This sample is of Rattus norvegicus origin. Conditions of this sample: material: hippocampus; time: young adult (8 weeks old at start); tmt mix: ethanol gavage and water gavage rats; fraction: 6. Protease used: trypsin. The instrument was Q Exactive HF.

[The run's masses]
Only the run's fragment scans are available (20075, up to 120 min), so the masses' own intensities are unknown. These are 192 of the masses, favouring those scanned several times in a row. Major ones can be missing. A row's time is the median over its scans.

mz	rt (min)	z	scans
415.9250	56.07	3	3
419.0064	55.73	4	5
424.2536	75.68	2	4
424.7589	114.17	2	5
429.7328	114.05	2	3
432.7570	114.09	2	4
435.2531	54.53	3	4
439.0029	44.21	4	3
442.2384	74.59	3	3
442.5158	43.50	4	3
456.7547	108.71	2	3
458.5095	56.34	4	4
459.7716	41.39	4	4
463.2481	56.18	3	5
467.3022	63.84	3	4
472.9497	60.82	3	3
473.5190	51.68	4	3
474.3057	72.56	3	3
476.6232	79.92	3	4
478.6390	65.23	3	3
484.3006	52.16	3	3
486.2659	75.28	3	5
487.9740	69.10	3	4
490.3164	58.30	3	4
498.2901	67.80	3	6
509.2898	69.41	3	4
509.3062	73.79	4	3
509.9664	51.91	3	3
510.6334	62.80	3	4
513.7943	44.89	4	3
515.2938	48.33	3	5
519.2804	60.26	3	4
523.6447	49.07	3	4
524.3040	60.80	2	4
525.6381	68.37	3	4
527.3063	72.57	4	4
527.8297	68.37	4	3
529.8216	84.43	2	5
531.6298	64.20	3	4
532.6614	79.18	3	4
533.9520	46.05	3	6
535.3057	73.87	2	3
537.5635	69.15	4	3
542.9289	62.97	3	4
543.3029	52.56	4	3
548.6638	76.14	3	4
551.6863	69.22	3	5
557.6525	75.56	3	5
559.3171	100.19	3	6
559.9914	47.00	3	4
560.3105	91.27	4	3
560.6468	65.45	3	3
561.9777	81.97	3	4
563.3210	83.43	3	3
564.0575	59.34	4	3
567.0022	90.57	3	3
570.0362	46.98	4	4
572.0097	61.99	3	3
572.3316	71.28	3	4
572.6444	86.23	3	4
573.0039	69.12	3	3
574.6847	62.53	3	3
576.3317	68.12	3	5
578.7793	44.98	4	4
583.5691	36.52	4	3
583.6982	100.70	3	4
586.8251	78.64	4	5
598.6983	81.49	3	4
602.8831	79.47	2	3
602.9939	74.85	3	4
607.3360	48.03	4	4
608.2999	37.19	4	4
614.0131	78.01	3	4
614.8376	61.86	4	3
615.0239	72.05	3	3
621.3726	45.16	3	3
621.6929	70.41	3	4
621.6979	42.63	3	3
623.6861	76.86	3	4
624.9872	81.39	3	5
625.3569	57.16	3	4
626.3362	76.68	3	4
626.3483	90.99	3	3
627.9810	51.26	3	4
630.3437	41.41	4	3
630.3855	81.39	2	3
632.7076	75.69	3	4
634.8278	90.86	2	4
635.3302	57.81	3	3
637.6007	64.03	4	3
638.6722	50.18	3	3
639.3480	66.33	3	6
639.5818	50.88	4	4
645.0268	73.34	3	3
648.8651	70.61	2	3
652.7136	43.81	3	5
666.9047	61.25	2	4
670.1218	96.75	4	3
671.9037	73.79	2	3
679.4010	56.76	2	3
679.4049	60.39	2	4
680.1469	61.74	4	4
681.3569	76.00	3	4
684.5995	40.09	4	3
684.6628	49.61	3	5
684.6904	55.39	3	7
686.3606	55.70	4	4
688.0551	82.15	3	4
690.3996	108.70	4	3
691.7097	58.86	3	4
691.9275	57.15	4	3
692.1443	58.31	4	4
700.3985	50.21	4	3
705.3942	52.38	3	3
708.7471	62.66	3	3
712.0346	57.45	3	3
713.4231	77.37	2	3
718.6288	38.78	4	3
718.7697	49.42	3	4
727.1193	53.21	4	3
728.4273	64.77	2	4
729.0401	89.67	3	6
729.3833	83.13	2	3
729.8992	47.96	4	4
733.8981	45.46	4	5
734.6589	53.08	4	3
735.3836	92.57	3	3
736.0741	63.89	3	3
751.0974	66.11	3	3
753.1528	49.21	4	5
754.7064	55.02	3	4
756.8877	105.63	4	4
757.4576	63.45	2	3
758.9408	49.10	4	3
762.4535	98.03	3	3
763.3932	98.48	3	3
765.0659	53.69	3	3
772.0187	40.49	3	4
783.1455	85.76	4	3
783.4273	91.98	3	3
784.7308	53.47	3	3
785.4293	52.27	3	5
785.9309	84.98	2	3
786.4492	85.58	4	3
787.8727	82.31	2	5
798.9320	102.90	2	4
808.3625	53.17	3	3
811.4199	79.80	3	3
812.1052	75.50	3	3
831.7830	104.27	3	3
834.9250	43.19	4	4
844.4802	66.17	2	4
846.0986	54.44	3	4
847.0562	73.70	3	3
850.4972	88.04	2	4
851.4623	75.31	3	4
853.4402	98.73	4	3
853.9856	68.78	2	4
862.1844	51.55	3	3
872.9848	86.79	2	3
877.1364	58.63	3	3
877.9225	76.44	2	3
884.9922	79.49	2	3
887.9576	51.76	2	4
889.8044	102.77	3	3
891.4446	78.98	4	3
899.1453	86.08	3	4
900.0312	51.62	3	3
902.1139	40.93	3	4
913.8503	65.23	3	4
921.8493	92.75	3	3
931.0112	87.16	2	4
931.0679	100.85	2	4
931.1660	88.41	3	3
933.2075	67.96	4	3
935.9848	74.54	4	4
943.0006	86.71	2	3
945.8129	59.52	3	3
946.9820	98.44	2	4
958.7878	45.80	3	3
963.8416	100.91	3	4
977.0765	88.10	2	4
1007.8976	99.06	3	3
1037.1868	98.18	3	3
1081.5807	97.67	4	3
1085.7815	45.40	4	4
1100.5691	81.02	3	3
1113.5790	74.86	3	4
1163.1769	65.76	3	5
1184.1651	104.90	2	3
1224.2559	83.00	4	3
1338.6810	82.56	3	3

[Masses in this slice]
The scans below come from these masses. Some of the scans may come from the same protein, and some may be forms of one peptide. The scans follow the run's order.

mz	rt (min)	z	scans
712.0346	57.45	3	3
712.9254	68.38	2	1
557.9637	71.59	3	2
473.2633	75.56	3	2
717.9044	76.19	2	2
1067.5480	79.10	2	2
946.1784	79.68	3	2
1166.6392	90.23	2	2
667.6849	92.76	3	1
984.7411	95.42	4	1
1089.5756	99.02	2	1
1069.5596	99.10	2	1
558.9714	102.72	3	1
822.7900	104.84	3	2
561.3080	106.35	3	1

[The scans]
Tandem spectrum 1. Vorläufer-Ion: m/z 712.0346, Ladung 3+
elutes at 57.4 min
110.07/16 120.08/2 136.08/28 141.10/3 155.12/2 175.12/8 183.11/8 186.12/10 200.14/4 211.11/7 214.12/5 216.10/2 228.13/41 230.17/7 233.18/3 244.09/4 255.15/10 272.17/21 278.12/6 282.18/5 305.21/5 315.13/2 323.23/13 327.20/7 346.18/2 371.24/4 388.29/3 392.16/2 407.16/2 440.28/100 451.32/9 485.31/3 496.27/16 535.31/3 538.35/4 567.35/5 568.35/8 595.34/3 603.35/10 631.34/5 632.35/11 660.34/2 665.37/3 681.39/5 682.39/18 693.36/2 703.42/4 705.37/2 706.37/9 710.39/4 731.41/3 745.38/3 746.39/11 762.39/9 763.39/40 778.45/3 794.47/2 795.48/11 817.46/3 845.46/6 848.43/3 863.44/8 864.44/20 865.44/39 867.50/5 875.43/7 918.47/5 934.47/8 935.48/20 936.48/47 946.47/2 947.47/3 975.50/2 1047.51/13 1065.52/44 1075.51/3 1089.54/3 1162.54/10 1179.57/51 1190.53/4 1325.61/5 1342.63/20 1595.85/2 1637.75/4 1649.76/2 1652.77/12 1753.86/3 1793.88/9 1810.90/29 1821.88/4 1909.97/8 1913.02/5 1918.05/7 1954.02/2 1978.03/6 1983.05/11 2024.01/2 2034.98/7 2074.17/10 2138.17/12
What each peak is:
m/z 175.12: y1+ +R
m/z 272.17: y2+ +P
m/z 371.24: y3+ +V
m/z 186.12: y3++
m/z 705.37: y6+ +GNY
m/z 762.39: y7+ +G
m/z 863.44: y8+ +T
m/z 934.47: y9+ +A
m/z 794.47: b4+
m/z 255.15: y2-NH3+
m/z 136.08: immonium Y
m/z 305.21: cleaved tag
Putative peptide: [TMTpro]-INVYYNEATGGNYVPR, probability 0.90
From: a variant or close relative of Tubulin beta-2A chain (Tubb2a, P85108)

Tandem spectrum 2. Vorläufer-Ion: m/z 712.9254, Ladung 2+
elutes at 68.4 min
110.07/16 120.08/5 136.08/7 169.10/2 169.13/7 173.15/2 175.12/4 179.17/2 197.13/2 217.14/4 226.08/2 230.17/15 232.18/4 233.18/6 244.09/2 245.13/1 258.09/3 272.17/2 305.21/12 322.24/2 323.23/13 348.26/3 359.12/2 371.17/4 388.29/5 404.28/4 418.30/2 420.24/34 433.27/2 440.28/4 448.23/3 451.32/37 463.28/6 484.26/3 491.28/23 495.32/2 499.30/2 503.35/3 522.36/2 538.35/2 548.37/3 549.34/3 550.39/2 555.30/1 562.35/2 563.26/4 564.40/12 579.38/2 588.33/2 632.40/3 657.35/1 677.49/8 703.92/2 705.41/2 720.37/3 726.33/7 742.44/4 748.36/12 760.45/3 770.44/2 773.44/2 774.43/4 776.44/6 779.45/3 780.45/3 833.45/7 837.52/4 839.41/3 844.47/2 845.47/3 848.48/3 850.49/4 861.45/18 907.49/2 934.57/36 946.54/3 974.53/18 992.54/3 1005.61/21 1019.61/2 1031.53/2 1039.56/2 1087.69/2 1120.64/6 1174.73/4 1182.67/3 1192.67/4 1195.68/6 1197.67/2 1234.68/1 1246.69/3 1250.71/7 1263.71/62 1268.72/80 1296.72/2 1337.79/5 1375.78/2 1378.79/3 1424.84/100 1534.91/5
What each peak is:
m/z 451.32: y1+ +K[TMTpro]
m/z 564.40: y2+ +L
m/z 677.49: y3+ +L
m/z 837.52: y4+ +C[Carbamidomethyl]
m/z 934.57: y5+ +P
m/z 1005.61: y6+ +A
m/z 420.24: b1+ +[TMTpro]-D
m/z 491.28: b2+ +A
m/z 588.33: b3+ +P
m/z 748.36: b4+ +C[Carbamidomethyl]
m/z 861.45: b5+ +L
m/z 974.53: b6+ +L
m/z 463.28: a2+
m/z 720.37: a4+
m/z 833.45: a5+
m/z 946.54: a6+
m/z 703.92: prec-H2O++
m/z 1424.84: prec+
m/z 371.17: int. PC[Carbamidomethyl]L
m/z 484.26: int. PC[Carbamidomethyl]LL
m/z 305.21: cleaved tag
Putative peptide: [TMTpro]-DAPC[Carbamidomethyl]LLK[TMTpro], probability 0.99
From: Protein OS-9 (Os9, Q5RKH6)

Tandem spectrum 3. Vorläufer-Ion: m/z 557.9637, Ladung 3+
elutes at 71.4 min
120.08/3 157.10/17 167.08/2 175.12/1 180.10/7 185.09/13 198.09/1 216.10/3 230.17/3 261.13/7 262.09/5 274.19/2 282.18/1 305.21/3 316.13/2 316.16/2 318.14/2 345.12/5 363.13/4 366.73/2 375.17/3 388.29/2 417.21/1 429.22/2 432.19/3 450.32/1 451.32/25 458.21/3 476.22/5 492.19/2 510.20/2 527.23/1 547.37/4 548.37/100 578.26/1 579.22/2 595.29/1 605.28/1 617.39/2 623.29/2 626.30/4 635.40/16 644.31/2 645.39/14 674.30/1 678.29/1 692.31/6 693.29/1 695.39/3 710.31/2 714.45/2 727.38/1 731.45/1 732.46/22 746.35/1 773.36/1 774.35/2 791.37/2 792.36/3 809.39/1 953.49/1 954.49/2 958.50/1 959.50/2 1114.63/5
What each peak is:
m/z 451.32: y1+ +K[TMTpro]
m/z 548.37: y2+ +P
m/z 635.40: y3+ +S
m/z 732.46: y4+ +P
m/z 366.73: y4++
m/z 261.13: b2+ +IM[Oxidation]
m/z 375.17: b3+ +N
m/z 476.22: b4+ +T
m/z 623.29: b5+ +F
m/z 710.31: b6+ +S
m/z 809.39: b7+ +V
m/z 617.39: y3-H2O+
m/z 714.45: y4-H2O+
m/z 458.21: b4-H2O+
m/z 605.28: b5-H2O+
m/z 692.31: b6-H2O+
m/z 693.29: b6-NH3+
m/z 791.37: b7-H2O+
m/z 792.36: b7-NH3+
m/z 595.29: a5+
m/z 157.10: int. PS-CO
m/z 167.08: int. PS-H2O
m/z 185.09: int. PS
m/z 198.09: int. NT-H2O
m/z 216.10: int. NT
m/z 262.09: int. M[Oxidation]N
m/z 316.13: int. MPS
m/z 345.12: int. M[Oxidation]NT-H2O
m/z 363.13: int. M[Oxidation]NT
m/z 510.20: int. M[Oxidation]NTF
m/z 120.08: immonium F
m/z 305.21: cleaved tag
Putative peptide: IM[Oxidation]NTFSVMPSPK[TMTpro], probability 0.99
From: Tubulin beta-2A chain (Tubb2a, P85108) (or a close relative)

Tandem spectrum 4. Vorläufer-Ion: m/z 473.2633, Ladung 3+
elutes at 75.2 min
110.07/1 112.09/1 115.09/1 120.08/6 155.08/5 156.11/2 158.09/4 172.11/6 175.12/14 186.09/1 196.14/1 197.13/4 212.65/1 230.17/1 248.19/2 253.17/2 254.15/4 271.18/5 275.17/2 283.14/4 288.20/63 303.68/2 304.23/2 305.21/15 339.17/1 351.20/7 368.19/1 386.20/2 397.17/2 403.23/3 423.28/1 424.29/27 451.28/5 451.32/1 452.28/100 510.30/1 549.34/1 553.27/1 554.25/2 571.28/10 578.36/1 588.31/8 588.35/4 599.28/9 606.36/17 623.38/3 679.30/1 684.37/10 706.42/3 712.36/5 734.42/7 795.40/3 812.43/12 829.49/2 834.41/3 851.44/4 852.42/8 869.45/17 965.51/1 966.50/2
What each peak is:
m/z 175.12: y1+ +R
m/z 288.20: y2+ +L
m/z 403.23: y3+ +D
m/z 571.28: y5+ +N[Ammonia-loss]A
m/z 684.37: y6+ +L
m/z 812.43: y7+ +Q
m/z 869.45: y8+ +G
m/z 966.50: y9+ +P
m/z 452.28: b1+ +[TMTpro]-F
m/z 549.34: b2+ +P
m/z 606.36: b3+ +G
m/z 734.42: b4+ +Q
m/z 158.09: y1-NH3+
m/z 271.18: y2-NH3+
m/z 386.20: y3-NH3+
m/z 553.27: y5-H2O+
m/z 554.25: y5-NH3+
m/z 795.40: y7-NH3+
m/z 851.44: y8-H2O+
m/z 852.42: y8-NH3+
m/z 588.35: b3-H2O+
m/z 829.49: b5-H2O+
m/z 424.29: a1+
m/z 578.36: a3+
m/z 706.42: a4+
m/z 155.08: int. PG
m/z 186.09: int. GQ
m/z 283.14: int. PGQ
m/z 339.17: int. QLN[Ammonia-loss]
m/z 397.17: int. LN[Ammonia-loss]AD
m/z 112.09: immonium R-NH3
m/z 120.08: immonium F
m/z 305.21: cleaved tag
Putative peptide: [TMTpro]-FPGQLN[Ammonia-loss]ADLR, probability 0.75; alternatively anything else, probability 0.25
From: Tubulin beta-2A chain (Tubb2a, P85108) (or a close relative), if the peptide is right

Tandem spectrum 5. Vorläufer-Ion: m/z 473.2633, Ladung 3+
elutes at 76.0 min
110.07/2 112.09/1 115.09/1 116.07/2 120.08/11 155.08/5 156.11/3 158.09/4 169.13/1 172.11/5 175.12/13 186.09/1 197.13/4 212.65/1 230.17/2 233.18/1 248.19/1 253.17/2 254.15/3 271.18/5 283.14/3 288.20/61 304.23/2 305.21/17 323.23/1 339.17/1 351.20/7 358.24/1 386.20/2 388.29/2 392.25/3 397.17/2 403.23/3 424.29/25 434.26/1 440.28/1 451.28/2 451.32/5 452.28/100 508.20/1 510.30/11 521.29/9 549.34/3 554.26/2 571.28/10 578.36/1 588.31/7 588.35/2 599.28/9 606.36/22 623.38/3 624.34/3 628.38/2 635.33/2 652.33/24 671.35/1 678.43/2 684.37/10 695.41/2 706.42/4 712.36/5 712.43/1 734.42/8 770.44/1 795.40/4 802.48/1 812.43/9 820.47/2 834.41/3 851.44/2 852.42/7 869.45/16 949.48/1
What each peak is:
m/z 175.12: y1+ +R
m/z 288.20: y2+ +L
m/z 403.23: y3+ +D
m/z 571.28: y5+ +N[Ammonia-loss]A
m/z 684.37: y6+ +L
m/z 812.43: y7+ +Q
m/z 869.45: y8+ +G
m/z 452.28: b1+ +[TMTpro]-F
m/z 549.34: b2+ +P
m/z 606.36: b3+ +G
m/z 734.42: b4+ +Q
m/z 158.09: y1-NH3+
m/z 271.18: y2-NH3+
m/z 386.20: y3-NH3+
m/z 554.26: y5-NH3+
m/z 795.40: y7-NH3+
m/z 851.44: y8-H2O+
m/z 852.42: y8-NH3+
m/z 949.48: y9-NH3+
m/z 588.35: b3-H2O+
m/z 424.29: a1+
m/z 578.36: a3+
m/z 706.42: a4+
m/z 155.08: int. PG
m/z 186.09: int. GQ
m/z 283.14: int. PGQ
m/z 339.17: int. QLN[Ammonia-loss]
m/z 397.17: int. LN[Ammonia-loss]AD
m/z 112.09: immonium R-NH3
m/z 120.08: immonium F
m/z 305.21: cleaved tag
Putative peptide: [TMTpro]-FPGQLN[Ammonia-loss]ADLR, probability 0.70; alternatively anything else, probability 0.30
From: Tubulin beta-2A chain (Tubb2a, P85108) (or a close relative), if the peptide is right

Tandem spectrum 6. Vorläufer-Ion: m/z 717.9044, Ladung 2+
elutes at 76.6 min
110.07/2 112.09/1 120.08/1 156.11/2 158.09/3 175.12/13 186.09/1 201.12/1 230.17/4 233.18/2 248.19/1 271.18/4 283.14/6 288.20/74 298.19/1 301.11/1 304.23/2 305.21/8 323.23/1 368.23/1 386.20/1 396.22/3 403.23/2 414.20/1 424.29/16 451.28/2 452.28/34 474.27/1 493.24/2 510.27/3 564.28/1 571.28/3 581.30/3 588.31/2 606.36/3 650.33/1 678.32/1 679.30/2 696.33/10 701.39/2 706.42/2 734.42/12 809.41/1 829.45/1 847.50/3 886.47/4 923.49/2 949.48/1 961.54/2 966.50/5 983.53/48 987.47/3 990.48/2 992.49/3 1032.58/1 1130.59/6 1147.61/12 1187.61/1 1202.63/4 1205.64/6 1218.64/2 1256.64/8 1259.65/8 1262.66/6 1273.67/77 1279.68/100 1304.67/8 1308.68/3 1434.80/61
What each peak is:
m/z 175.12: y1+ +R
m/z 288.20: y2+ +L
m/z 403.23: y3+ +D
m/z 474.27: y4+ +A
m/z 588.31: y5+ +N
m/z 701.39: y6+ +L
m/z 829.45: y7+ +Q
m/z 886.47: y8+ +G
m/z 983.53: y9+ +P
m/z 452.28: b1+ +[TMTpro]-F
m/z 606.36: b3+ +PG
m/z 734.42: b4+ +Q
m/z 847.50: b5+ +L
m/z 961.54: b6+ +N
m/z 1032.58: b7+ +A
m/z 1147.61: b8+ +D
m/z 158.09: y1-NH3+
m/z 271.18: y2-NH3+
m/z 386.20: y3-NH3+
m/z 571.28: y5-NH3+
m/z 966.50: y9-NH3+
m/z 424.29: a1+
m/z 706.42: a4+
m/z 1434.80: prec+
m/z 186.09: int. GQ
m/z 283.14: int. PGQ
m/z 301.11: int. NAD
m/z 396.22: int. PGQL
m/z 414.20: int. LNAD
m/z 510.27: int. PGQLN
m/z 581.30: int. PGQLNA
m/z 112.09: immonium R-NH3
m/z 120.08: immonium F
m/z 305.21: cleaved tag
Putative peptide: [TMTpro]-FPGQLNADLR, probability 0.99
From: Tubulin beta-2A chain (Tubb2a, P85108) (or a close relative)

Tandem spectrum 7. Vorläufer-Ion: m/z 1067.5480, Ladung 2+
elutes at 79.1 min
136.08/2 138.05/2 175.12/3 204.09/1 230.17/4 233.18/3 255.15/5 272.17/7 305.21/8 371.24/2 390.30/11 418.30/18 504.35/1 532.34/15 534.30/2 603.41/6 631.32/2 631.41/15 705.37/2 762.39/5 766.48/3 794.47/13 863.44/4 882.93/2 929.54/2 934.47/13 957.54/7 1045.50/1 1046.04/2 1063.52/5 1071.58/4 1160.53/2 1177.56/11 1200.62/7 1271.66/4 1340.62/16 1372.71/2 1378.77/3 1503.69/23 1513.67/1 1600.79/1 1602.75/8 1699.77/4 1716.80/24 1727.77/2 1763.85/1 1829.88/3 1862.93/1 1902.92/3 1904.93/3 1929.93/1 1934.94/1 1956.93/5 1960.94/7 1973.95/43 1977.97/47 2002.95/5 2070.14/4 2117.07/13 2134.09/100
The same neutral mass as scan 1, in a different charge state, but 22 min later. Shared peaks include scan 1's b4+, y1+, y2+, y3+, y6+, y7+, y8+ and y9+.
What each peak is:
m/z 175.12: y1+ +R
m/z 272.17: y2+ +P
m/z 371.24: y3+ +V
m/z 534.30: y4+ +Y
m/z 705.37: y6+ +GN
m/z 762.39: y7+ +G
m/z 863.44: y8+ +T
m/z 934.47: y9+ +A
m/z 1063.52: y10+ +E
m/z 1177.56: y11+ +N
m/z 1340.62: y12+ +Y
m/z 1503.69: y13+ +Y
m/z 1602.75: y14+ +V
m/z 1716.80: y15+ +N
m/z 418.30: b1+ +[TMTpro]-I
m/z 532.34: b2+ +N
m/z 631.41: b3+ +V
m/z 794.47: b4+ +Y
m/z 957.54: b5+ +Y
m/z 1071.58: b6+ +N
m/z 1200.62: b7+ +E
m/z 1271.66: b8+ +A
m/z 1372.71: b9+ +T
m/z 1600.79: b12+ +GGN
m/z 1763.85: b13+ +Y
m/z 1862.93: b14+ +V
m/z 255.15: y2-NH3+
m/z 631.32: y5-NH3+
m/z 1045.50: y10-H2O+
m/z 1160.53: y11-NH3+
m/z 1699.77: y15-NH3+
m/z 390.30: a1+
m/z 504.35: a2+
m/z 603.41: a3+
m/z 766.48: a4+
m/z 929.54: a5+
m/z 2134.09: prec+
m/z 136.08: immonium Y
m/z 305.21: cleaved tag
Putative peptide: [TMTpro]-INVYYNEATGGNYVPR, probability 0.99
From: a variant or close relative of Tubulin beta-2A chain (Tubb2a, P85108)

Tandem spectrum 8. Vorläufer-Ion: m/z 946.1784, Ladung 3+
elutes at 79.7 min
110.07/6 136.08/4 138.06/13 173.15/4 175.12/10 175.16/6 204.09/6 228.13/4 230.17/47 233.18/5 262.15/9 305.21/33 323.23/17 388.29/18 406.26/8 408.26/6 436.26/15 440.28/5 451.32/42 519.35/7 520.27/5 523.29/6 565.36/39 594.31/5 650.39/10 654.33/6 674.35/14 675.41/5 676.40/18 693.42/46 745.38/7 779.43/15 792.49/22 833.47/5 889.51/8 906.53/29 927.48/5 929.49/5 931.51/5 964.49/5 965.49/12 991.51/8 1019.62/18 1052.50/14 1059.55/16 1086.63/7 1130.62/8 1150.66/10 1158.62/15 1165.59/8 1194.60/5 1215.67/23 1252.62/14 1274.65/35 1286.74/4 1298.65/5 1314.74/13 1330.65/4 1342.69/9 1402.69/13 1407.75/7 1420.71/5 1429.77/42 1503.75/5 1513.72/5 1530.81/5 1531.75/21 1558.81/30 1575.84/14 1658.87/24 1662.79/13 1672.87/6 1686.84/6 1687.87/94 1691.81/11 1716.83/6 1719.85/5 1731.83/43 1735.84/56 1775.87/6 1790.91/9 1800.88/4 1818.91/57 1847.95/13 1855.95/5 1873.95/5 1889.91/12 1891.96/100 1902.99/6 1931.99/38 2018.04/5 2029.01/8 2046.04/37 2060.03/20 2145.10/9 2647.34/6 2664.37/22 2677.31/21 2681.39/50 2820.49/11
What each peak is:
m/z 451.32: y1+ +K[TMTpro]
m/z 565.36: y2+ +N
m/z 693.42: y3+ +Q
m/z 792.49: y4+ +V
m/z 906.53: y5+ +N
m/z 1019.62: y6+ +L
m/z 1150.66: y7+ +M
m/z 1407.75: y9+ +EQ
m/z 436.26: b1+ +[TMTpro]-M
m/z 523.29: b2+ +S
m/z 654.33: b3+ +M
m/z 1086.63: b4+ +K[TMTpro]
m/z 1215.67: b5+ +E
m/z 1314.74: b6+ +V
m/z 1429.77: b7+ +D
m/z 1558.81: b8+ +E
m/z 675.41: y3-H2O+
m/z 676.40: y3-NH3+
m/z 889.51: y5-NH3+
m/z 1800.88: b10-NH3+
m/z 408.26: a1+
m/z 1286.74: a6+
m/z 1530.81: a8+
m/z 305.21: cleaved tag
Putative peptide: [TMTpro]-MSMK[TMTpro]EVDEQMLNVQNK[TMTpro], probability 0.99
From: Tubulin beta-2A chain (Tubb2a, P85108) (or a close relative)

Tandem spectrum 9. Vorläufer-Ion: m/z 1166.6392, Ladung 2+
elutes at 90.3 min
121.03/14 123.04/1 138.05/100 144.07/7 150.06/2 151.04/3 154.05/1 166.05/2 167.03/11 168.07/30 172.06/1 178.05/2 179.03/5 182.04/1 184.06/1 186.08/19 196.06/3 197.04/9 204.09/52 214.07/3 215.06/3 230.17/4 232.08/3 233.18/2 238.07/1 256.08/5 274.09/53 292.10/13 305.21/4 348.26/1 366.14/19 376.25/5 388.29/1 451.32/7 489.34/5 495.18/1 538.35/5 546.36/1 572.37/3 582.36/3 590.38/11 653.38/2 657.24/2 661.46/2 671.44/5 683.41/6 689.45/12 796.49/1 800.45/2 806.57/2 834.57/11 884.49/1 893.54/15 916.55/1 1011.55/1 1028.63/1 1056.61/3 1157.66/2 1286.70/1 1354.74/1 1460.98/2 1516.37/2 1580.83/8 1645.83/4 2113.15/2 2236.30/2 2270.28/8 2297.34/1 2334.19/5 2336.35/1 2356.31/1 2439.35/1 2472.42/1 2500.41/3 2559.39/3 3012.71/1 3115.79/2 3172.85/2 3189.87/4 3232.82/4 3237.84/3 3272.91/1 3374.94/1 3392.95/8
What each peak is:
m/z 451.32: y1+ +K[TMTpro]
m/z 538.35: y2+ +S
m/z 653.38: y3+ +D
m/z 800.45: y4+ +F
m/z 376.25: b1+ +[TMTpro]-A
m/z 489.34: b2+ +L
m/z 590.38: b3+ +T
m/z 689.45: b4+ +V
m/z 1028.63: b7+ +PEL
m/z 1011.55: y6-CH4SO+
m/z 572.37: b3-H2O+
m/z 671.44: b4-H2O+
m/z 348.26: a1+
m/z 661.46: a4+
m/z 305.21: cleaved tag
Putative peptide: [TMTpro]-ALTVPELTQQM[Oxidation]FDSK[TMTpro], probability 0.90
From: Tubulin beta-2A chain (Tubb2a, P85108) (or a close relative)

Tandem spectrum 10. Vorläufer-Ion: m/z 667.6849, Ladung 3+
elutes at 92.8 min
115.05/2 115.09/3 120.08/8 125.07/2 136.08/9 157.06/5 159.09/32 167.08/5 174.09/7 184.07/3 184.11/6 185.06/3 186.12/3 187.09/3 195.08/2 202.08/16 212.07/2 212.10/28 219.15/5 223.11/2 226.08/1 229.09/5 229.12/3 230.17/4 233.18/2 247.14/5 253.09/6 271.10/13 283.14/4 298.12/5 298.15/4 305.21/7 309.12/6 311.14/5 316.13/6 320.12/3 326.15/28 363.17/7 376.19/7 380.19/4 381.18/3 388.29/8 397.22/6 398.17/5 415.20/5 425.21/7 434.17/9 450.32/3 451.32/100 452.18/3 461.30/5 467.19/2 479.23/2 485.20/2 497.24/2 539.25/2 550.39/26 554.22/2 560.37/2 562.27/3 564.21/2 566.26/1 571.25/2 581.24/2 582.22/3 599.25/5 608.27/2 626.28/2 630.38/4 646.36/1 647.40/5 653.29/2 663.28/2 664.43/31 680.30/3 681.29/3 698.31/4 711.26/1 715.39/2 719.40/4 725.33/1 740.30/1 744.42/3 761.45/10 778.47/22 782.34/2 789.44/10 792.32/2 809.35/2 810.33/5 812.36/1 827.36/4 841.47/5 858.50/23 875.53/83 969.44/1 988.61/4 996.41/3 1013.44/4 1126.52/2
What each peak is:
m/z 451.32: y1+ +K[TMTpro]
m/z 550.39: y2+ +V
m/z 664.43: y3+ +N
m/z 778.47: y4+ +N
m/z 875.53: y5+ +P
m/z 988.61: y6+ +I
m/z 202.08: b2+ +NS
m/z 452.18: b4+ +SY
m/z 599.25: b5+ +F
m/z 698.31: b6+ +V
m/z 827.36: b7+ +E
m/z 1013.44: b8+ +W
m/z 1126.52: b9+ +I
m/z 647.40: y3-NH3+
m/z 761.45: y4-NH3+
m/z 858.50: y5-NH3+
m/z 184.07: b2-H2O+
m/z 185.06: b2-NH3+
m/z 271.10: b3-H2O+
m/z 434.17: b4-H2O+
m/z 581.24: b5-H2O+
m/z 582.22: b5-NH3+
m/z 680.30: b6-H2O+
m/z 681.29: b6-NH3+
m/z 809.35: b7-H2O+
m/z 810.33: b7-NH3+
m/z 996.41: b8-NH3+
m/z 174.09: a2+
m/z 571.25: a5+
m/z 184.11: int. PN-CO
m/z 212.10: int. PN
m/z 219.15: int. FV-CO
m/z 229.09: int. NN
m/z 229.12: int. VE
m/z 247.14: int. FV
m/z 283.14: int. YF-CO
m/z 298.12: int. EW-H2O
m/z 311.14: int. YF
m/z 316.13: int. EW
m/z 326.15: int. PNN
m/z 376.19: int. FVE
m/z 398.17: int. SYF
m/z 415.20: int. VEW
m/z 425.21: int. PNNV
m/z 485.20: int. SSYF
m/z 497.24: int. SYFV
m/z 539.25: int. YFVE
m/z 562.27: int. FVEW
m/z 120.08: immonium F
m/z 136.08: immonium Y
m/z 159.09: immonium W
m/z 305.21: cleaved tag
Putative peptide: NSSYFVEWIPNNVK[TMTpro], probability 0.99
From: Tubulin beta-2A chain (Tubb2a, P85108) (or a close relative)

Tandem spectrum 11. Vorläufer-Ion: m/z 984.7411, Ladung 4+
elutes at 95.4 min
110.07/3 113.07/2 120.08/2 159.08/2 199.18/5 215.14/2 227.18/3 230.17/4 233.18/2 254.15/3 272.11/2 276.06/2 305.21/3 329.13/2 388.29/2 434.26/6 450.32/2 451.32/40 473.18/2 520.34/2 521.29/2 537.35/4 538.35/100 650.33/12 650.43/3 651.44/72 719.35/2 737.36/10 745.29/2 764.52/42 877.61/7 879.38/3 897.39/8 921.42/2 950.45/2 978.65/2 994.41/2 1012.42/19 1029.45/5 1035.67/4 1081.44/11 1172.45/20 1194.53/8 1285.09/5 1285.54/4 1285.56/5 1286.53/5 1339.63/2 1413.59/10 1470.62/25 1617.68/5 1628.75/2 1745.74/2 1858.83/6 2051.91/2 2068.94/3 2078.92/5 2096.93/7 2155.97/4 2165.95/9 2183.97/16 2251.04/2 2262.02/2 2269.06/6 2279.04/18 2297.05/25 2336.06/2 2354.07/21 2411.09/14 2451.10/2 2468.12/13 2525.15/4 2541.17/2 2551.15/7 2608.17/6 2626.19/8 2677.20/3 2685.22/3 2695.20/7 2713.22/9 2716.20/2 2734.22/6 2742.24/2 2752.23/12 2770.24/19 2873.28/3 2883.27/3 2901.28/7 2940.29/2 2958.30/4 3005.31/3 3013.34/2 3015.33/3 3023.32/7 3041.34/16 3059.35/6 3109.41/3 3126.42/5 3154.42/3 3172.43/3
What each peak is:
m/z 451.32: y1+ +K[TMTpro]
m/z 538.35: y2+ +S
m/z 651.44: y3+ +I
m/z 764.52: y4+ +L
m/z 877.61: y5+ +L
m/z 978.65: y6+ +T
m/z 1035.67: y7+ +G
m/z 434.26: b1+ +[TMTpro]-E
m/z 521.29: b2+ +S
m/z 650.33: b3+ +E
m/z 737.36: b4+ +S
m/z 897.39: b5+ +C[Carbamidomethyl]
m/z 1012.42: b6+ +D
m/z 1172.45: b7+ +C[Carbamidomethyl]
m/z 1285.54: b8+ +L
m/z 1413.59: b9+ +Q
m/z 1470.62: b10+ +G
m/z 1617.68: b11+ +F
m/z 1745.74: b12+ +Q
m/z 1858.83: b13+ +L
m/z 2096.93: b15+ +TH
m/z 2183.97: b16+ +S
m/z 2297.05: b17+ +L
m/z 2354.07: b18+ +G
m/z 2411.09: b19+ +G
m/z 2468.12: b20+ +G
m/z 1285.09: b21++ +T
m/z 2626.19: b22+ +G
m/z 2713.22: b23+ +S
m/z 2770.24: b24+ +G
m/z 2901.28: b25+ +M
m/z 2958.30: b26+ +G
m/z 3059.35: b27+ +T
m/z 3172.43: b28+ +L
m/z 520.34: y2-H2O+
m/z 719.35: b4-H2O+
m/z 879.38: b5-H2O+
m/z 994.41: b6-H2O+
m/z 2078.92: b15-H2O+
m/z 2165.95: b16-H2O+
m/z 2279.04: b17-H2O+
m/z 2336.06: b18-H2O+
m/z 2451.10: b20-NH3+
m/z 2551.15: b21-H2O+
m/z 2608.17: b22-H2O+
m/z 2695.20: b23-H2O+
m/z 2752.23: b24-H2O+
m/z 2883.27: b25-H2O+
m/z 2940.29: b26-H2O+
m/z 3041.34: b27-H2O+
m/z 3154.42: b28-H2O+
m/z 2068.94: a15+
m/z 2155.97: a16+
m/z 2269.06: a17+
m/z 2685.22: a23+
m/z 2742.24: a24+
m/z 2873.28: a25+
m/z 159.08: int. GT
m/z 199.18: int. LL-CO
m/z 215.14: int. LT
m/z 227.18: int. LL
m/z 276.06: int. C[Carbamidomethyl]D
m/z 110.07: immonium H
m/z 120.08: immonium F
m/z 305.21: cleaved tag
m/z 1286.53: b8+ iso1
Putative peptide: [TMTpro]-ESESC[Carbamidomethyl]DC[Carbamidomethyl]LQGFQLTHSLGGGTGSGMGTLLISK[TMTpro], probability 0.99
From: Tubulin beta-2A chain (Tubb2a, P85108) (or a close relative)

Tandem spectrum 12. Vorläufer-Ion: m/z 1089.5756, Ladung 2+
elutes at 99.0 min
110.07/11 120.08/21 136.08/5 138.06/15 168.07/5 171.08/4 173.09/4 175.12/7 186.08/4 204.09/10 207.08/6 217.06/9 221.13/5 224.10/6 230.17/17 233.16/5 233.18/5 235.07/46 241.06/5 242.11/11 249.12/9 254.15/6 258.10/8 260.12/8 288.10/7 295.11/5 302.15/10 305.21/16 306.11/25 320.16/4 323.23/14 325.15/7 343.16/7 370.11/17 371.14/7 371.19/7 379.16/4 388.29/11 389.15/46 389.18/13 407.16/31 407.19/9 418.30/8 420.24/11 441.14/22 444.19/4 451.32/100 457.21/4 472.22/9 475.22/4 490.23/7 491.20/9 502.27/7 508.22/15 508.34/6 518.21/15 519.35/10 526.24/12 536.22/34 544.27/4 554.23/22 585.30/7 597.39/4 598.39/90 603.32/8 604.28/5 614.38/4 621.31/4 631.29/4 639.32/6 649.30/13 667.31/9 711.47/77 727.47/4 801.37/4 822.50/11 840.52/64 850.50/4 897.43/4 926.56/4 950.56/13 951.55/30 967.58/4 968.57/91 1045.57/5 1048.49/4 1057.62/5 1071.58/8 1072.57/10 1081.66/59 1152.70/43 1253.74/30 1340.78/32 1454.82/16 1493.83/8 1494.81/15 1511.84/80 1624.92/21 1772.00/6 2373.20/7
What each peak is:
m/z 451.32: y1+ +K[TMTpro]
m/z 598.39: y2+ +F
m/z 711.47: y3+ +L
m/z 840.52: y4+ +E
m/z 968.57: y5+ +Q
m/z 1081.66: y6+ +I
m/z 1152.70: y7+ +A
m/z 1253.74: y8+ +T
m/z 1340.78: y9+ +S
m/z 1454.82: y10+ +N
m/z 1511.84: y11+ +G
m/z 1624.92: y12+ +I
m/z 1772.00: y13+ +F
m/z 235.07: b2+ +M[Oxidation]S
m/z 306.11: b3+ +A
m/z 407.16: b4+ +T
m/z 554.23: b5+ +F
m/z 667.31: b6+ +I
m/z 822.50: y4-H2O+
m/z 950.56: y5-H2O+
m/z 951.55: y5-NH3+
m/z 1493.83: y11-H2O+
m/z 1494.81: y11-NH3+
m/z 171.08: b2-CH4SO+
m/z 217.06: b2-H2O+
m/z 242.11: b3-CH4SO+
m/z 288.10: b3-H2O+
m/z 343.16: b4-CH4SO+
m/z 389.15: b4-H2O+
m/z 490.23: b5-CH4SO+
m/z 536.22: b5-H2O+
m/z 603.32: b6-CH4SO+
m/z 649.30: b6-H2O+
m/z 207.08: a2+
m/z 379.16: a4+
m/z 526.24: a5+
m/z 639.32: a6+
m/z 173.09: int. AT
m/z 221.13: int. TF-CO
m/z 249.12: int. TF
m/z 260.12: int. SAT
m/z 302.15: int. ATF-H2O
m/z 320.16: int. ATF
m/z 371.19: int. IQE
m/z 407.19: int. SATF
m/z 120.08: immonium F
m/z 305.21: cleaved tag
Putative peptide: M[Oxidation]SATFIGNSTAIQELFK[TMTpro], probability 0.99
From: Tubulin beta-2A chain (Tubb2a, P85108) (or a close relative)

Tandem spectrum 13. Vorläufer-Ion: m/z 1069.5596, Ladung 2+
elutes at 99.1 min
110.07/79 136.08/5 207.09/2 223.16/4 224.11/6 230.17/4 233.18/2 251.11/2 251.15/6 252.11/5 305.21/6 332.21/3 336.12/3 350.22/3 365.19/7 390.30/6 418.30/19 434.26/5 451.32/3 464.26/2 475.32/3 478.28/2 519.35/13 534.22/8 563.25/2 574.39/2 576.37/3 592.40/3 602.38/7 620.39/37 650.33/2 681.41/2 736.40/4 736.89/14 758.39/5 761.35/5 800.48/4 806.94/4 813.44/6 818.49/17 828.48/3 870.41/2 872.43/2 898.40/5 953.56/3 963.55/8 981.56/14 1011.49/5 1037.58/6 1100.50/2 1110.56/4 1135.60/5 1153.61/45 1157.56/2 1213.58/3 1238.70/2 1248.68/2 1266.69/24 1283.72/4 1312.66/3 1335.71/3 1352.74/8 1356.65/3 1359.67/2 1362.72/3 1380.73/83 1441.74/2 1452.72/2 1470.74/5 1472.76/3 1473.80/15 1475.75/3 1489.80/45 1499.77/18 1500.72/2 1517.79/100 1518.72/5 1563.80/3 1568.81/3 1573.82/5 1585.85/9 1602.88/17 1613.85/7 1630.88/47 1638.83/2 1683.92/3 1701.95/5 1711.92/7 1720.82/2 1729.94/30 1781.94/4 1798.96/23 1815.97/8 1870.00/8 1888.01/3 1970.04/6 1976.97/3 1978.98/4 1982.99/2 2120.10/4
What each peak is:
m/z 251.11: y2+ +TM
m/z 758.39: y7+
m/z 872.43: y8+ +N
m/z 1157.56: y11+ +GDL
m/z 1518.72: y14+ +PTY
m/z 1720.82: y16+ +TT
m/z 418.30: b1+ +[TMTpro]-L
m/z 519.35: b2+ +T
m/z 620.39: b3+ +T
m/z 818.49: b5+ +PT
m/z 981.56: b6+ +Y
m/z 1153.61: b8+ +GD
m/z 1266.69: b9+ +L
m/z 1380.73: b10+ +N
m/z 1517.79: b11+ +H
m/z 1630.88: b12+ +L
m/z 1729.94: b13+ +V
m/z 1888.01: b15+ +SA
m/z 1500.72: y14-H2O+
m/z 602.38: b3-H2O+
m/z 800.48: b5-H2O+
m/z 963.55: b6-H2O+
m/z 1135.60: b8-H2O+
m/z 1248.68: b9-H2O+
m/z 1362.72: b10-H2O+
m/z 1499.77: b11-H2O+
m/z 1613.85: b12-NH3+
m/z 806.94: b12-H2O++
m/z 1711.92: b13-H2O+
m/z 1798.96: b14-H2O+
m/z 1870.00: b15-H2O+
m/z 390.30: a1+
m/z 592.40: a3+
m/z 953.56: a6+
m/z 1238.70: a9+
m/z 1352.74: a10+
m/z 1489.80: a11+
m/z 1602.88: a12+
m/z 1701.95: a13+
m/z 223.16: int. HL-CO
m/z 224.11: int. NH-CO
m/z 251.15: int. HL
m/z 252.11: int. NH
m/z 336.12: int. YGD
m/z 350.22: int. HLV
m/z 365.19: int. LNH
m/z 464.26: int. NHLV
m/z 478.28: int. LNHL
m/z 534.22: int. PTYGD
m/z 110.07: immonium H
m/z 136.08: immonium Y
m/z 305.21: cleaved tag
Putative peptide: [TMTpro]-LTTPTYGDLNHLVSATM, probability 0.99
From: Tubulin beta-2A chain (Tubb2a, P85108) (or a close relative)

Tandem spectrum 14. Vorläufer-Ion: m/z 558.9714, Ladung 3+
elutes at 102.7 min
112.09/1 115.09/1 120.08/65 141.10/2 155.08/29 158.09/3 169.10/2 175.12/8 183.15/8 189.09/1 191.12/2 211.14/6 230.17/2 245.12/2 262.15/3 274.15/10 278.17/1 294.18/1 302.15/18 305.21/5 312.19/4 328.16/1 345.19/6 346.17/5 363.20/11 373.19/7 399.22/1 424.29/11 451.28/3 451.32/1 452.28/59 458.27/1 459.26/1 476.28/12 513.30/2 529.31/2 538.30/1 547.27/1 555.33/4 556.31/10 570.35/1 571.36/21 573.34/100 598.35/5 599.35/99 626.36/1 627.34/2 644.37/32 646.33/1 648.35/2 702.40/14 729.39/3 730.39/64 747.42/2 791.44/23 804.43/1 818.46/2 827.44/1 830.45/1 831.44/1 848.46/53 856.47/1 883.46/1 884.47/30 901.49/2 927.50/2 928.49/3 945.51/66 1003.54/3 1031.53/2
What each peak is:
m/z 175.12: y1+ +R
m/z 262.15: y2+ +S
m/z 363.20: y3+ +T
m/z 476.28: y4+ +L
m/z 573.34: y5+ +P
m/z 644.37: y6+ +A
m/z 791.44: y7+ +F
m/z 848.46: y8+ +G
m/z 945.51: y9+ +P
m/z 452.28: b1+ +[TMTpro]-F
m/z 599.35: b2+ +F
m/z 730.39: b3+ +M
m/z 827.44: b4+ +P
m/z 884.47: b5+ +G
m/z 1031.53: b6+ +F
m/z 158.09: y1-NH3+
m/z 245.12: y2-NH3+
m/z 345.19: y3-H2O+
m/z 346.17: y3-NH3+
m/z 458.27: y4-H2O+
m/z 459.26: y4-NH3+
m/z 555.33: y5-H2O+
m/z 556.31: y5-NH3+
m/z 278.17: y5-H2O++
m/z 626.36: y6-H2O+
m/z 627.34: y6-NH3+
m/z 830.45: y8-H2O+
m/z 831.44: y8-NH3+
m/z 927.50: y9-H2O+
m/z 928.49: y9-NH3+
m/z 424.29: a1+
m/z 571.36: a2+
m/z 702.40: a3+
m/z 856.47: a5+
m/z 1003.54: a6+
m/z 141.10: int. AP-CO
m/z 155.08: int. PG
m/z 169.10: int. AP
m/z 183.15: int. PL-CO
m/z 189.09: int. TS
m/z 211.14: int. PL
m/z 294.18: int. PLT-H2O
m/z 302.15: int. PGF
m/z 312.19: int. PLT
m/z 373.19: int. PGFA
m/z 399.22: int. PLTS
m/z 112.09: immonium R-NH3
m/z 120.08: immonium F
m/z 305.21: cleaved tag
Putative peptide: [TMTpro]-FFMPGFAPLTSR, probability 0.99
From: Tubulin beta-2A chain (Tubb2a, P85108) (or a close relative)

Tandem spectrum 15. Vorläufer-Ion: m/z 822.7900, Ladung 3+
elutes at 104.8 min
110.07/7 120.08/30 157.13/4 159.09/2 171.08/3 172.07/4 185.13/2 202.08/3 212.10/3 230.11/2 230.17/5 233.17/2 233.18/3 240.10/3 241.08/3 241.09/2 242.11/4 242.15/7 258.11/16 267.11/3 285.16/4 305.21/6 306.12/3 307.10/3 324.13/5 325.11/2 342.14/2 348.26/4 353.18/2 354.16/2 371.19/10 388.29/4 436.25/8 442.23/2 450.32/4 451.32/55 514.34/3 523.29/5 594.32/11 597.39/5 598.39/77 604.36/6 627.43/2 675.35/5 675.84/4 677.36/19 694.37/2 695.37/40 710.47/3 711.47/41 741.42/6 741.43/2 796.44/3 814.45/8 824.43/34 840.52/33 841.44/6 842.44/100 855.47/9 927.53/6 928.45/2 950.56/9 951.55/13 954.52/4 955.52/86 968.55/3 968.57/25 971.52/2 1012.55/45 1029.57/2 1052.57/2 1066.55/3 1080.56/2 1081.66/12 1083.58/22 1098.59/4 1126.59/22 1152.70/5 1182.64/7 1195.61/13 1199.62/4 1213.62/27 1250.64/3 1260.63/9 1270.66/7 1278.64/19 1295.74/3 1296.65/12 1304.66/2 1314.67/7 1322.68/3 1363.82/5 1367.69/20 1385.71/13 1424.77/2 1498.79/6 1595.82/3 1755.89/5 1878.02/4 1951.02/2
Against scan 12, this peptide measures about 288.21 Da heavier. Shared peaks include scan 12's y1+, y2+, y3+, y4+, y5+, y6+ and y7+. Shifted by that mass: that scan's b2+ to 523.29, b3+ to 594.32, b4+ to 695.37, b5+ to 842.44, b6+ to 955.52.
What each peak is:
m/z 451.32: y1+ +K[TMTpro]
m/z 598.39: y2+ +F
m/z 711.47: y3+ +L
m/z 840.52: y4+ +E
m/z 968.57: y5+ +Q
m/z 1081.66: y6+ +I
m/z 1152.70: y7+ +A
m/z 436.25: b1+ +[TMTpro]-M
m/z 523.29: b2+ +S
m/z 594.32: b3+ +A
m/z 695.37: b4+ +T
m/z 842.44: b5+ +F
m/z 955.52: b6+ +I
m/z 1012.55: b7+ +G
m/z 1126.59: b8+ +N
m/z 1213.62: b9+ +S
m/z 1314.67: b10+ +T
m/z 1385.71: b11+ +A
m/z 1498.79: b12+ +I
m/z 1755.89: b14+ +QE
m/z 950.56: y5-H2O+
m/z 951.55: y5-NH3+
m/z 677.36: b4-H2O+
m/z 824.43: b5-H2O+
m/z 1195.61: b9-H2O+
m/z 1296.65: b10-H2O+
m/z 1367.69: b11-H2O+
m/z 814.45: a5+
m/z 927.53: a6+
m/z 1098.59: a8+
m/z 157.13: int. AI-CO
m/z 172.07: int. GN
m/z 185.13: int. AI
m/z 202.08: int. NS
m/z 230.11: int. QE-CO
m/z 240.10: int. QE-H2O
m/z 242.15: int. IQ
m/z 258.11: int. QE
m/z 285.16: int. IGN
m/z 353.18: int. IQE-H2O
m/z 371.19: int. IQE
m/z 442.23: int. AIQE
m/z 120.08: immonium F
m/z 305.21: cleaved tag
Putative peptide: [TMTpro]-MSATFIGNSTAIQELFK[TMTpro], probability 0.98
From: Tubulin beta-2A chain (Tubb2a, P85108) (or a close relative)

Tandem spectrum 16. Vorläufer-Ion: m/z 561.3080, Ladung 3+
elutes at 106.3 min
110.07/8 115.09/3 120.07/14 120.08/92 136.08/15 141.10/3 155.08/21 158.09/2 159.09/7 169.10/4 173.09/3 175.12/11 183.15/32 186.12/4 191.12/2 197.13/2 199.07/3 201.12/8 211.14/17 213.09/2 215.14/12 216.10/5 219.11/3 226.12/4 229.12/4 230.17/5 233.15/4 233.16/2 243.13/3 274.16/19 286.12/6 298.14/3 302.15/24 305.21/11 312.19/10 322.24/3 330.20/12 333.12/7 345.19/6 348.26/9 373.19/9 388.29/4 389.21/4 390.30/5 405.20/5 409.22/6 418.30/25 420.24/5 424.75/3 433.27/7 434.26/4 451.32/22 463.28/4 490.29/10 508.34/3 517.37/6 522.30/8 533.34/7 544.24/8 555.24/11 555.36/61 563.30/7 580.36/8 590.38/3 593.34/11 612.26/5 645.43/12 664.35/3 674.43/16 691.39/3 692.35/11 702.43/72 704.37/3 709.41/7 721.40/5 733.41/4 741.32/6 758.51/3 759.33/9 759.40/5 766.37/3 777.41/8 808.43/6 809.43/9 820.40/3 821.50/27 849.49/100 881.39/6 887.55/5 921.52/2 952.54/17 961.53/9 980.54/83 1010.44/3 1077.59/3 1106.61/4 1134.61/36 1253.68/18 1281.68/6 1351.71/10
What each peak is:
m/z 120.07: y1+ +T
m/z 233.15: y2+ +L
m/z 330.20: y3+ +P
m/z 418.30: b1+ +[TMTpro]-L
m/z 555.36: b2+ +H
m/z 702.43: b3+ +F
m/z 849.49: b4+ +F
m/z 980.54: b5+ +M
m/z 1077.59: b6+ +P
m/z 1134.61: b7+ +G
m/z 1281.68: b8+ +F
m/z 215.14: y2-H2O+
m/z 312.19: y3-H2O+
m/z 390.30: a1+
m/z 674.43: a3+
m/z 821.50: a4+
m/z 952.54: a5+
m/z 1106.61: a7+
m/z 1253.68: a8+
m/z 141.10: int. AP-CO
m/z 155.08: int. PG
m/z 169.10: int. AP
m/z 183.15: int. PL-CO
m/z 191.12: int. FA-CO
m/z 211.14: int. PL
m/z 219.11: int. FA
m/z 286.12: int. MPG
m/z 302.15: int. PGF
m/z 373.19: int. PGFA
m/z 110.07: immonium H
m/z 120.08: immonium F
m/z 305.21: cleaved tag
Putative peptide: [TMTpro]-LHFFMPGFAPLT, probability 0.99
From: Tubulin beta-2A chain (Tubb2a, P85108) (or a close relative)

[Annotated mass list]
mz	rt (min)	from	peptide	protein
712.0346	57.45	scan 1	[TMTpro]-INVYYNEATGGNYVPR	a variant or close relative of Tubb2a
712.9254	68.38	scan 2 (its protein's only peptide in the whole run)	[TMTpro]-DAPC[Carbamidomethyl]LLK[TMTpro]	Os9 (rests on one peptide)
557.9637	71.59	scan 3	IM[Oxidation]NTFSVMPSPK[TMTpro]	Tubb2a (or a close relative)
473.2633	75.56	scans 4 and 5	[TMTpro]-FPGQLN[Ammonia-loss]ADLR (uncertain)	Tubb2a (or a close relative), if the peptide is right
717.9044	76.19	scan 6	[TMTpro]-FPGQLNADLR	Tubb2a (or a close relative)
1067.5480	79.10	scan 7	[TMTpro]-INVYYNEATGGNYVPR	a variant or close relative of Tubb2a
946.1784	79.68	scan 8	[TMTpro]-MSMK[TMTpro]EVDEQMLNVQNK[TMTpro]	Tubb2a (or a close relative)
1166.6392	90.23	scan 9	[TMTpro]-ALTVPELTQQM[Oxidation]FDSK[TMTpro]	Tubb2a (or a close relative)
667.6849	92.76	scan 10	NSSYFVEWIPNNVK[TMTpro]	Tubb2a (or a close relative)
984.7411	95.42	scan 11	[TMTpro]-ESESC[Carbamidomethyl]DC[Carbamidomethyl]LQGFQLTHSLGGGTGSGMGTLLISK[TMTpro]	Tubb2a (or a close relative)
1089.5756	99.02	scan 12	M[Oxidation]SATFIGNSTAIQELFK[TMTpro]	Tubb2a (or a close relative)
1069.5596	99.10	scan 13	[TMTpro]-LTTPTYGDLNHLVSATM	Tubb2a (or a close relative)
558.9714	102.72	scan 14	[TMTpro]-FFMPGFAPLTSR	Tubb2a (or a close relative)
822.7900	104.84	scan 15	[TMTpro]-MSATFIGNSTAIQELFK[TMTpro]	Tubb2a (or a close relative)
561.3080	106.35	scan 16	[TMTpro]-LHFFMPGFAPLT	Tubb2a (or a close relative)

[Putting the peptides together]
- Scans 1, 3, 6, 7, 8, 9, 10, 11, 12, 13, 14, 15 and 16: 11 peptides of Tubulin beta-2A chain (Tubb2a, P85108) or of its close relatives. Scans 4 and 5 may belong here too.